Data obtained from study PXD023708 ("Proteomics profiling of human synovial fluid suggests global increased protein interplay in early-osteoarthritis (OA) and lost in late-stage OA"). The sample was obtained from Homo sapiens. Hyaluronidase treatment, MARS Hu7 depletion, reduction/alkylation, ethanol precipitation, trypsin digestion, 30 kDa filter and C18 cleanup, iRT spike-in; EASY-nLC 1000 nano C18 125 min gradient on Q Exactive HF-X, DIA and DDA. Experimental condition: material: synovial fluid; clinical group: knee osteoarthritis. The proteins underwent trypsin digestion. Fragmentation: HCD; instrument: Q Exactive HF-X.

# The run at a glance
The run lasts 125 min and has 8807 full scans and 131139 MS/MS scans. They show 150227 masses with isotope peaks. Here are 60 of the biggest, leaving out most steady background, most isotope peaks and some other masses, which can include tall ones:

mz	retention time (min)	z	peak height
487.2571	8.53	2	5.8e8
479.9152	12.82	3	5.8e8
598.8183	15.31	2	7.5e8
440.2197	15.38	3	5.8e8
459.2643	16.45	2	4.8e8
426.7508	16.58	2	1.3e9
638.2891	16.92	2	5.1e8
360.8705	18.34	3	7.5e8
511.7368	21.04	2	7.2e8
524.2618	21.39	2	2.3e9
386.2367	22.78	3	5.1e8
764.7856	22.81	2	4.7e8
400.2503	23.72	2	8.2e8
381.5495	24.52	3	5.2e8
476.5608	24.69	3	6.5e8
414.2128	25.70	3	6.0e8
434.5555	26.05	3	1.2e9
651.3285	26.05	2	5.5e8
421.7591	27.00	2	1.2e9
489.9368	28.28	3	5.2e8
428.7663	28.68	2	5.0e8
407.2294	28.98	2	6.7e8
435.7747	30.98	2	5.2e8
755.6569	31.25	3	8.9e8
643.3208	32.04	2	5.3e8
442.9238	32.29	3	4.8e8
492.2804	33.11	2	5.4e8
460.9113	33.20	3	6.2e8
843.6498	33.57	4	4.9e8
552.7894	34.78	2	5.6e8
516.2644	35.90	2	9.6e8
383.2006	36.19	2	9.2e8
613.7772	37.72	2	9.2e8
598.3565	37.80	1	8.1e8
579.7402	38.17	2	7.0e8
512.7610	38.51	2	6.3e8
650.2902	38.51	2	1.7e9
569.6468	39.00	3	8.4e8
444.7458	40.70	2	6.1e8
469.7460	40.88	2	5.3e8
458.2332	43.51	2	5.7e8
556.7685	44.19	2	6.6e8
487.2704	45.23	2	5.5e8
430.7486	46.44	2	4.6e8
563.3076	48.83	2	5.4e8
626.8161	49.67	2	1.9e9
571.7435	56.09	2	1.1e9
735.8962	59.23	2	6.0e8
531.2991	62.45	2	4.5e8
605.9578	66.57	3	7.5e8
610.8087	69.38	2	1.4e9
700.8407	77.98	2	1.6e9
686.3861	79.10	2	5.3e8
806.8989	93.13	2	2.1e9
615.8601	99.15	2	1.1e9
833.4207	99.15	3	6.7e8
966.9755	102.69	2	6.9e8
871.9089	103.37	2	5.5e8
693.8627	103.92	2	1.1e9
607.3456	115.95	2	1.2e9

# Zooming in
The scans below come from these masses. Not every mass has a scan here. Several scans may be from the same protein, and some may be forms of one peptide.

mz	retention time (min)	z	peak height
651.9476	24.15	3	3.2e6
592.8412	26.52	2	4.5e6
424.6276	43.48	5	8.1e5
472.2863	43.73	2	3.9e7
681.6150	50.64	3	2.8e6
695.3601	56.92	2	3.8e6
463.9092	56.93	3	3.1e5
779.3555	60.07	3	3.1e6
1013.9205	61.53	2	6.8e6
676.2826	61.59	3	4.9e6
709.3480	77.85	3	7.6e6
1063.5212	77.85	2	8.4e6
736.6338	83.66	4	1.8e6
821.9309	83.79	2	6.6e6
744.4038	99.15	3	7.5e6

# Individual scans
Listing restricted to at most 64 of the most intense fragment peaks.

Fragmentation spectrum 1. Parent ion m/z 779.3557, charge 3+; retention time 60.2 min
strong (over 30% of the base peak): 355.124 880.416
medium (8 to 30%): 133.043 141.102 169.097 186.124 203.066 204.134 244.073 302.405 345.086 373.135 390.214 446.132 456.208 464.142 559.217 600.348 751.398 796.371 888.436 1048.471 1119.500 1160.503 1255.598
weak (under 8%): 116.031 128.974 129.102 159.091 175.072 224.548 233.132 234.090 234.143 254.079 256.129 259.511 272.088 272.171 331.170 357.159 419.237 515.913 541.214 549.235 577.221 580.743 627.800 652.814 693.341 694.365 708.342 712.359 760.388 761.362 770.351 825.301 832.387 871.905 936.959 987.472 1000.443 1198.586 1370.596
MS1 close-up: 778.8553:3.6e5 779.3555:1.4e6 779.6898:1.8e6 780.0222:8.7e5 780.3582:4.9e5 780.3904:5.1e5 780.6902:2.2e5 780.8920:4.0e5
Ions assigned:
204.134: y2 +GK
390.214: y3 +W
600.348: y5 +PL
760.388: y6 +C[Carbamidomethyl]
888.436: y8 +GA
1048.471: y9 +C[Carbamidomethyl]
1119.500: y10 +A
652.814: y11^2+ +K[Carbamidomethyl]
796.371: y14^2+ +SAE
880.416: y16^2+ +PA
936.959: y17^2+ +L
987.472: y18^2+ +T
203.066: b2 +DS
464.142: b4 +C[Carbamidomethyl]T
577.221: b5 +L
129.102: y1-H2O
186.124: y2-H2O
708.342: y12-H2O^2+
871.905: y16-NH3^2+
345.086: b3-H2O
446.132: b4-H2O
559.217: b5-H2O
175.072: a2
549.235: a5
141.102: internal-PA-CO
169.097: internal-PA
256.129: internal-PAS
456.208: internal-PASAE
133.043: immonium C(cam)
159.091: immonium W
ID: DSC[Carbamidomethyl]TLPASAEK[Carbamidomethyl]AC[Carbamidomethyl]GAC[Carbamidomethyl]PLWGK, likely
Protein: Complement component C7 (C7, P10643), if the peptide is right

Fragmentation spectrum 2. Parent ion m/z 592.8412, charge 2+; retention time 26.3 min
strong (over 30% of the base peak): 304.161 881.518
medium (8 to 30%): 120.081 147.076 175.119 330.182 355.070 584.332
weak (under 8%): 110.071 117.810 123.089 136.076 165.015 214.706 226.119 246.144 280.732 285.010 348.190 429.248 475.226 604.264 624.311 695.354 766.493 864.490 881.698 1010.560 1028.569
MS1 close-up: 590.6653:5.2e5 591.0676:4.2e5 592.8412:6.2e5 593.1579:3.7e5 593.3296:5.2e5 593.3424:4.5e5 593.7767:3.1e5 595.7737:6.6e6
Ions assigned:
175.119: y1 +R
304.161: y2 +E
1028.569: y9
766.493: b7
881.518: b8 +D
1010.560: b9 +E
864.490: b8-NH3
584.332: p-NH3^2+
ID: RLVNIAVDER, likely
Protein: Cartilage acidic protein 1 (CRTAC1, Q9NQ79), if the peptide is right

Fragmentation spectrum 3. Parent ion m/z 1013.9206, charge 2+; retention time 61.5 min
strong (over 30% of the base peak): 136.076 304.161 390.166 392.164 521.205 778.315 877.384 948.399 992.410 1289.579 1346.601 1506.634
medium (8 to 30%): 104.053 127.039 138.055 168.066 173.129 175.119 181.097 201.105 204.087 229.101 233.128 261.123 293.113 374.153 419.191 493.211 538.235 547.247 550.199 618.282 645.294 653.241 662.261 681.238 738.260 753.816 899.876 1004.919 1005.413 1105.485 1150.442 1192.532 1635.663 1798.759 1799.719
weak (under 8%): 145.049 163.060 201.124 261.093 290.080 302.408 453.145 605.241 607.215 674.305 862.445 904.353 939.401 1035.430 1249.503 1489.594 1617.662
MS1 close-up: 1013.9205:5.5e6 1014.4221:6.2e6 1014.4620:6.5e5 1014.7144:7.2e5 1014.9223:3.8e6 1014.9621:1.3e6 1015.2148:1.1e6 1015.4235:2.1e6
Ions assigned:
175.119: y1 +R
304.161: y2 +E
419.191: y3 +D
547.247: y4 +Q
618.282: y5 +A
778.315: y6 +C[Carbamidomethyl]
877.384: y7 +V
992.410: y8 +D
1105.485: y9 +L
1192.532: y10 +S
1289.579: y11 +P
645.294: y11^2+
1346.601: y12 +G
1506.634: y13 +C[Carbamidomethyl]
753.816: y13^2+
1635.663: y14 +E
1798.759: y15 +Y
899.876: y15^2+
948.399: y16^2+ +P
229.101: b2 +MP
392.164: b3 +Y
521.205: b4 +E
681.238: b5 +C[Carbamidomethyl]
738.260: b6 +G
1035.430: b9 +PSL
1150.442: b10 +D
1489.594: y13-NH3
1617.662: y14-H2O
939.401: y16-H2O^2+
374.153: b3-H2O
201.105: a2
493.211: a4
653.241: a5
1004.919: p-H2O^2+
1005.413: p-NH3^2+
173.129: internal-SL-CO
201.124: internal-SL
233.128: internal-PY-CO
261.123: internal-PY
290.080: internal-EC[Carbamidomethyl]
293.113: internal-YE
390.166: internal-PYE
453.145: internal-YEC[Carbamidomethyl]
550.199: internal-PYEC[Carbamidomethyl]
607.215: internal-PYEC[Carbamidomethyl]G
104.053: immonium M
136.076: immonium Y
ID: MPYEC[Carbamidomethyl]GPSLDVC[Carbamidomethyl]AQDER, near certain
Protein: Complement component C7 (C7, P10643)

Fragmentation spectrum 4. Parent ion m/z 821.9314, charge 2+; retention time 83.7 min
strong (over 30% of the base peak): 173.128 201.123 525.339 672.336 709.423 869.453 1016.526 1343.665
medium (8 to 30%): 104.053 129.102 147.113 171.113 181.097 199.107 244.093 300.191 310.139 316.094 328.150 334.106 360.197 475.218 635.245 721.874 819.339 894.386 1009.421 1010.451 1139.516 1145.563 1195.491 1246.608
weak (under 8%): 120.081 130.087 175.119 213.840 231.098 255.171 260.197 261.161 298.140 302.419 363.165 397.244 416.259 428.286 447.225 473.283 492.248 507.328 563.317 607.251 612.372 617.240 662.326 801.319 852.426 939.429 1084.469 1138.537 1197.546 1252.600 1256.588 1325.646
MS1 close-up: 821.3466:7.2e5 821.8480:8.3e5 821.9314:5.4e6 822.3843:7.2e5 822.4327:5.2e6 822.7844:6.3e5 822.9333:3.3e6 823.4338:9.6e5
Ions assigned:
147.113: y1 +K
260.197: y2 +L
428.286: y4 +PA
525.339: y5 +P
612.372: y6 +S
709.423: y7 +P
869.453: y8 +C[Carbamidomethyl]
1016.526: y9 +F
1145.563: y10 +E
1246.608: y11 +T
1343.665: y12 +P
672.336: y12^2+
721.874: y13^2+ +V
201.123: b2 +SL
300.191: b3 +V
397.244: b4 +P
129.102: y1-H2O
130.087: y1-NH3
852.426: y8-NH3
1325.646: y12-H2O
173.128: a2
171.113: internal-PT-CO
181.097: internal-PT-H2O
199.107: internal-PT
231.098: internal-TE
310.139: internal-PTE-H2O
328.150: internal-PTE
475.218: internal-PTEF
563.317: internal-PSPPAL
635.245: internal-PTEFC[Carbamidomethyl]
120.081: immonium F
ID: SLVPTEFC[Carbamidomethyl]PSPPALK, near certain
Protein: Complement component C7 (C7, P10643)

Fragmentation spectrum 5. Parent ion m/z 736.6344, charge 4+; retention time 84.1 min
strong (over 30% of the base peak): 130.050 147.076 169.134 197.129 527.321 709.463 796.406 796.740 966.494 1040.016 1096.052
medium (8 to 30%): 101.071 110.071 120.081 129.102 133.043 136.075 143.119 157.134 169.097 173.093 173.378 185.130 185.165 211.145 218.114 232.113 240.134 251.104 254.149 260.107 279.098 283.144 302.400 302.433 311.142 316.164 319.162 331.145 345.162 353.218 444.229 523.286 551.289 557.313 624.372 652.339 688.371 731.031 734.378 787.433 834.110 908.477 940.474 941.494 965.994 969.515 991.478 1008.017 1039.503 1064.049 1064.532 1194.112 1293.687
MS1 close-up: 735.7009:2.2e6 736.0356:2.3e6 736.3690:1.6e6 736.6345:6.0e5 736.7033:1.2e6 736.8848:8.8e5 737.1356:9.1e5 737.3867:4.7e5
Ions assigned:
940.474: y8
1293.687: y11 +PQK
908.477: y16^2+
965.994: y17^2+ +D
1039.503: y18^2+ +M[Oxidation]
1096.052: y19^2+ +L
731.031: y19^3+
1194.112: y21^2+ +PV
796.406: y21^3+
834.110: y22^3+ +L
185.130: b2 +IA
345.162: b3 +C[Carbamidomethyl]
444.229: b4 +V
557.313: b5 +L
129.102: y1-H2O
1064.049: y19-CH4SO^2+
157.134: a2
331.145: internal-AC[Carbamidomethyl]V
101.071: immonium Q
110.071: immonium H
120.081: immonium F
133.043: immonium C(cam)
136.075: immonium Y
796.740: y21^3+ isotope
966.494: y17^2+ isotope
ID: IAC[Carbamidomethyl]VLPVLM[Oxidation]DGIQSHPQKPFYTVGEK, very likely
Protein: Complement component C7 (C7, P10643)

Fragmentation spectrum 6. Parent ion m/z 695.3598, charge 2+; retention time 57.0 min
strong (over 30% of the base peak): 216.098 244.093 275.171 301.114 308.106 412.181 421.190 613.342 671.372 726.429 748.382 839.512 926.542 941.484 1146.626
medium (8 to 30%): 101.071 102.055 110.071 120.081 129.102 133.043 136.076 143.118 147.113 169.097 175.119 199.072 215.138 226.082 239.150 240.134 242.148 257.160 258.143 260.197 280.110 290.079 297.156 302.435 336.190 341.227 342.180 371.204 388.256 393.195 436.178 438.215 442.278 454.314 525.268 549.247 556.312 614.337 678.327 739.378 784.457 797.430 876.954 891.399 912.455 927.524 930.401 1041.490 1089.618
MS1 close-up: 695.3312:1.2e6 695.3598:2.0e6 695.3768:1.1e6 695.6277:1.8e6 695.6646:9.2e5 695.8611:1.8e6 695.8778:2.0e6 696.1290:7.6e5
Ions assigned:
175.119: y1 +R
442.278: y4 +PVA
613.342: y6 +GN
726.429: y7 +I
839.512: y8 +L
926.542: y9 +S
1146.626: y11 +GY
244.093: b2 +NE
301.114: b3 +G
226.082: b2-H2O
216.098: a2
102.055: immonium E
136.076: immonium Y
ID: NEGYSLIGNPVAR, near certain
Protein: Complement component C7 (C7, P10643)

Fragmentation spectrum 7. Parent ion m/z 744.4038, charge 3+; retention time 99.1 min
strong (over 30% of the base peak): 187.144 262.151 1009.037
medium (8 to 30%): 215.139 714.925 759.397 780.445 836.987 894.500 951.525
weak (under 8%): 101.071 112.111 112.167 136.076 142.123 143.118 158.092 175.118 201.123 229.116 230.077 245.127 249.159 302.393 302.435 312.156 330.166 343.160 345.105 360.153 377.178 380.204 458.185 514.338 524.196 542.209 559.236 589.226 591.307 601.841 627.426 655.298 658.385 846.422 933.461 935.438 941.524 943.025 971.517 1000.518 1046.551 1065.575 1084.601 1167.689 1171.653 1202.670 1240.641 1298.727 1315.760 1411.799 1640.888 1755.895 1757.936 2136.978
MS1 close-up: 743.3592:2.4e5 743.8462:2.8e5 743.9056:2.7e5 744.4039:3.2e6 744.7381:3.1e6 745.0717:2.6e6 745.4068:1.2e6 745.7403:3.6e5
Ions assigned: none made
ID: no reliable match

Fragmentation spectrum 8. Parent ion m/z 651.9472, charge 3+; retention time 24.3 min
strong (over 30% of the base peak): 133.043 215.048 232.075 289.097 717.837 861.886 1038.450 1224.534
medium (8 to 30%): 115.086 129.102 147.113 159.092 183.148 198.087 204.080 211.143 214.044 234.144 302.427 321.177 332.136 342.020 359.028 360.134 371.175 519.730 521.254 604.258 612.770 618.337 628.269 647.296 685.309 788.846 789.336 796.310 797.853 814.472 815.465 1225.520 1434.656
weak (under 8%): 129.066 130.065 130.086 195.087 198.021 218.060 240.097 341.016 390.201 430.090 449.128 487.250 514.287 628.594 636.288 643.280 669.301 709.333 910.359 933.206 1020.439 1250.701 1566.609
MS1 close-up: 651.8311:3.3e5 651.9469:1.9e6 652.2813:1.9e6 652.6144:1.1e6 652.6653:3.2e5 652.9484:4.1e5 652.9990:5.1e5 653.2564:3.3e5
Ions assigned:
147.113: y1 +K
234.144: y2 +S
321.177: y3 +S
521.254: y5 +AE
636.288: y6 +D
796.310: y7 +C[Carbamidomethyl]
1038.450: y9 +GK[Carbamidomethyl]
519.730: y9^2+
1224.534: y10 +W
612.770: y10^2+
669.301: y11^2+ +L
1434.656: y12 +P
717.837: y12^2+
797.853: y13^2+ +C[Carbamidomethyl]
861.886: y15^2+ +GA
628.269: y16^3+ +C[Carbamidomethyl]
232.075: b2 +AC[Carbamidomethyl]
289.097: b3 +G
360.134: b4 +A
129.102: y1-H2O
130.086: y1-NH3
1020.439: y9-H2O
604.258: y10-NH3^2+
709.333: y12-NH3^2+
788.846: y13-H2O^2+
789.336: y13-NH3^2+
204.080: a2
332.136: a4
129.066: internal-GA
183.148: internal-PL-CO
211.143: internal-PL
218.060: internal-C[Carbamidomethyl]G
371.175: internal-C[Carbamidomethyl]PL
449.128: internal-C[Carbamidomethyl]GAC[Carbamidomethyl]
133.043: immonium C(cam)
159.092: immonium W
ID: AC[Carbamidomethyl]GAC[Carbamidomethyl]PLWGK[Carbamidomethyl]C[Carbamidomethyl]DAESSK, likely
Protein: Complement component C7 (C7, P10643), if the peptide is right

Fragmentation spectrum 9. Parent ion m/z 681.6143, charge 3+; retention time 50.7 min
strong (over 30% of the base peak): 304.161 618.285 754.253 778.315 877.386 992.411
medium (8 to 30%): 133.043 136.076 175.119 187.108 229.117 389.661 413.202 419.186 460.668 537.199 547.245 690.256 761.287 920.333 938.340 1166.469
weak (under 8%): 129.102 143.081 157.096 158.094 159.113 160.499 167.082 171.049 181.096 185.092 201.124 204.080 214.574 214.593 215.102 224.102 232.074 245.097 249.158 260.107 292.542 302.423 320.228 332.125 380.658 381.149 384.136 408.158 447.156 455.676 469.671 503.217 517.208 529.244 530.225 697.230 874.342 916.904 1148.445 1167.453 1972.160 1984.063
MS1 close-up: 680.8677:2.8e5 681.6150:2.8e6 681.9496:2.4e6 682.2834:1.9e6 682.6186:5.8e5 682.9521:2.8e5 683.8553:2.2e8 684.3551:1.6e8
Relative to scan 3, this peptide measures about 15.99 Da heavier. Recurring here: that scan's y1, y2, y3, y4, y5, y6, y7 and y8. Moved by the same mass: that scan's b2 to 245.097, b3 to 408.158, b4 to 537.199, b5 to 697.230, b6 to 754.253.
Ions assigned:
175.119: y1 +R
304.161: y2 +E
419.186: y3 +D
547.245: y4 +Q
618.285: y5 +A
778.315: y6 +C[Carbamidomethyl]
389.661: y6^2+
877.386: y7 +V
992.411: y8 +D
245.097: b2 +M[Oxidation]P
408.158: b3 +Y
537.199: b4 +E
697.230: b5 +C[Carbamidomethyl]
754.253: b6 +G
938.340: b8 +PS
158.094: y1-NH3
529.244: y4-H2O
530.225: y4-NH3
761.287: y6-NH3
380.658: y6-H2O^2+
381.149: y6-NH3^2+
181.096: b2-CH4SO
690.256: b6-CH4SO
874.342: b8-CH4SO
920.333: b8-H2O
1148.445: b10-H2O
157.096: internal-PS-CO
167.082: internal-PS-H2O
185.092: internal-PS
187.108: internal-DV-CO
201.124: internal-SL
204.080: internal-C[Carbamidomethyl]A-CO
215.102: internal-DV
229.117: internal-LD
232.074: internal-C[Carbamidomethyl]A
260.107: internal-VC[Carbamidomethyl]
413.202: internal-PSLD
133.043: immonium C(cam)
136.076: immonium Y
ID: M[Oxidation]PYEC[Carbamidomethyl]GPSLDVC[Carbamidomethyl]AQDER, near certain
Protein: Complement component C7 (C7, P10643)

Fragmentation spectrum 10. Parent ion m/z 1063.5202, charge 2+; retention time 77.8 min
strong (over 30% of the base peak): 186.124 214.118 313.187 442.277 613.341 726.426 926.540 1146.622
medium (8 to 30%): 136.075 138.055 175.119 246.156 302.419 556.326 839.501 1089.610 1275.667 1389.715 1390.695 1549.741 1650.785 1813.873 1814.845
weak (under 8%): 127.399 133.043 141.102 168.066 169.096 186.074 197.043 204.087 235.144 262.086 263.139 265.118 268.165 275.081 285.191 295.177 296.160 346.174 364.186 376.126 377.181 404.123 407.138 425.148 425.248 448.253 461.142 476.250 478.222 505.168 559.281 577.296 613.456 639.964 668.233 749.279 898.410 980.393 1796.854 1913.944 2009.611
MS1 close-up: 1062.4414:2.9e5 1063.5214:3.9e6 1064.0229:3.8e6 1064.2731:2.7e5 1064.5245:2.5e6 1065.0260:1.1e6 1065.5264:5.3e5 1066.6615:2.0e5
Relative to scan 6, this peptide measures about 736.32 Da heavier. Recurring here: that scan's y1, y4, y6, y7, y8, y9 and y11.
Ions assigned:
175.119: y1 +R
246.156: y2 +A
442.277: y4 +PV
613.341: y6 +GN
726.426: y7 +I
839.501: y8 +L
926.540: y9 +S
1089.610: y10 +Y
1146.622: y11 +G
1275.667: y12 +E
1389.715: y13 +N
1549.741: y14 +C[Carbamidomethyl]
1650.785: y15 +T
214.118: b2 +NV
313.187: b3 +V
476.250: b4 +Y
577.296: b5 +T
425.248: y4-NH3
295.177: b3-H2O
296.160: b3-NH3
559.281: b5-H2O
186.124: a2
285.191: a3
448.253: a4
235.144: internal-VY-CO
262.086: internal-TC[Carbamidomethyl]
263.139: internal-VY
265.118: internal-YT
268.165: internal-PVA
275.081: internal-C[Carbamidomethyl]N
346.174: internal-VYT-H2O
364.186: internal-VYT
376.126: internal-TC[Carbamidomethyl]N
404.123: internal-C[Carbamidomethyl]NE
407.138: internal-YTC[Carbamidomethyl]-H2O
425.148: internal-YTC[Carbamidomethyl]
461.142: internal-C[Carbamidomethyl]NEG
505.168: internal-TC[Carbamidomethyl]NE
133.043: immonium C(cam)
136.075: immonium Y
ID: NVVYTC[Carbamidomethyl]NEGYSLIGNPVAR, near certain
Protein: Complement component C7 (C7, P10643)

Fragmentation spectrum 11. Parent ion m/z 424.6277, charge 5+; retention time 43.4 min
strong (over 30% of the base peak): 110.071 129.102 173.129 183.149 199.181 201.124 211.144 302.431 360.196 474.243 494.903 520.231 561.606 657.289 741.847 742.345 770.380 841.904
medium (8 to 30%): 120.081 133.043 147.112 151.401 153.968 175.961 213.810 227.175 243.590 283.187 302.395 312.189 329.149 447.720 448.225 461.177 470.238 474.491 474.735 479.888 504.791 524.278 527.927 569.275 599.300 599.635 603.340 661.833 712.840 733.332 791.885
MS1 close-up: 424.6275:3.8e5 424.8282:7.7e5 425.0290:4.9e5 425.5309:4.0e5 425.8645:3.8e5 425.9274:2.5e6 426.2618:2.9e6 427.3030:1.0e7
Ions assigned:
360.196: y3 +QGR
520.231: y4 +C[Carbamidomethyl]
657.289: y5 +H
329.149: y5^2+
770.380: y6 +L
569.275: y9^2+ +MHV
661.833: y10^2+ +K[Carbamidomethyl]
741.847: y11^2+ +C[Carbamidomethyl]
494.903: y11^3+
527.927: y12^3+ +V
841.904: y13^2+ +T
561.606: y13^3+
599.300: y14^3+ +L
227.175: b2 +IL
733.332: y11-NH3^2+
199.181: a2
173.129: internal-TV-CO
183.149: internal-LP-CO
201.124: internal-TV
211.144: internal-LP
110.071: immonium H
133.043: immonium C(cam)
599.635: y14^3+ isotope
742.345: y11^2+ isotope
ID: ILPLTVC[Carbamidomethyl]K[Carbamidomethyl]MHVLHC[Carbamidomethyl]QGR, likely
Protein: Complement component C7 (C7, P10643), if the peptide is right

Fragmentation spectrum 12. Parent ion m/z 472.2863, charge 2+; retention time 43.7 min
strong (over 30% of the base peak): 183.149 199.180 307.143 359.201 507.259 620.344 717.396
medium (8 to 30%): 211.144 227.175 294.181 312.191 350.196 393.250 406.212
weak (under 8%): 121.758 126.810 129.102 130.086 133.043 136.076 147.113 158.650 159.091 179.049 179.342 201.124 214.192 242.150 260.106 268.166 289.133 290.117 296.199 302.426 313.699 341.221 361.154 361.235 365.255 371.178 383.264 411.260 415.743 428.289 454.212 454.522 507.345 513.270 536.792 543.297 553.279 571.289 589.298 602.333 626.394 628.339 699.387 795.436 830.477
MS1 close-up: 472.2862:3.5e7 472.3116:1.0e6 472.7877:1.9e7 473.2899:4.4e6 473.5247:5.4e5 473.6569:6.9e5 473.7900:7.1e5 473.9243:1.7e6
Ions assigned:
147.113: y1 +K
307.143: y2 +C[Carbamidomethyl]
406.212: y3 +V
507.259: y4 +T
620.344: y5 +L
717.396: y6 +P
359.201: y6^2+
830.477: y7 +L
415.743: y7^2+
227.175: b2 +IL
129.102: y1-H2O
130.086: y1-NH3
289.133: y2-H2O
290.117: y2-NH3
602.333: y5-H2O
699.387: y6-H2O
350.196: y6-H2O^2+
199.180: a2
183.149: internal-LP-CO
201.124: internal-TV
211.144: internal-LP
260.106: internal-VC[Carbamidomethyl]
294.181: internal-PLT-H2O
312.191: internal-PLT
361.154: internal-TVC[Carbamidomethyl]
411.260: internal-PLTV
571.289: internal-PLTVC[Carbamidomethyl]
133.043: immonium C(cam)
ID: ILPLTVC[Carbamidomethyl]K, near certain
Protein: Complement component C7 (C7, P10643)

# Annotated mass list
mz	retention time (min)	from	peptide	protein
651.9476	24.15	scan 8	AC[Carbamidomethyl]GAC[Carbamidomethyl]PLWGK[Carbamidomethyl]C[Carbamidomethyl]DAESSK (uncertain)	C7, if the peptide is right
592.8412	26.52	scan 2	RLVNIAVDER (uncertain)	CRTAC1, if the peptide is right
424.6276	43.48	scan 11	ILPLTVC[Carbamidomethyl]K[Carbamidomethyl]MHVLHC[Carbamidomethyl]QGR (uncertain)	C7, if the peptide is right
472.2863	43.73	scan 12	ILPLTVC[Carbamidomethyl]K	C7
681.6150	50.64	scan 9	M[Oxidation]PYEC[Carbamidomethyl]GPSLDVC[Carbamidomethyl]AQDER	C7
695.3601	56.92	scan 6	NEGYSLIGNPVAR	C7
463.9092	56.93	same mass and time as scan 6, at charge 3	NEGYSLIGNPVAR	C7
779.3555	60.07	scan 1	DSC[Carbamidomethyl]TLPASAEK[Carbamidomethyl]AC[Carbamidomethyl]GAC[Carbamidomethyl]PLWGK (uncertain)	C7, if the peptide is right
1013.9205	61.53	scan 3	MPYEC[Carbamidomethyl]GPSLDVC[Carbamidomethyl]AQDER	C7
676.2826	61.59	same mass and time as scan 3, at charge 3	MPYEC[Carbamidomethyl]GPSLDVC[Carbamidomethyl]AQDER	C7
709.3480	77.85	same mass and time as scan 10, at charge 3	NVVYTC[Carbamidomethyl]NEGYSLIGNPVAR	C7
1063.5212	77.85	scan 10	NVVYTC[Carbamidomethyl]NEGYSLIGNPVAR	C7
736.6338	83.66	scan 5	IAC[Carbamidomethyl]VLPVLM[Oxidation]DGIQSHPQKPFYTVGEK	C7
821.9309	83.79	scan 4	SLVPTEFC[Carbamidomethyl]PSPPALK	C7
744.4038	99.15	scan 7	unlabelled	-

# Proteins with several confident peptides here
- Scans 3, 4, 5, 6, 9, 10 and 12: 6 peptides of Complement component C7 (C7, P10643). These scans cover residues 564-578, 594-612, 629-654, 717-733 and 737-744 of its 843 residues. Scans 1, 8 and 11 may belong here too.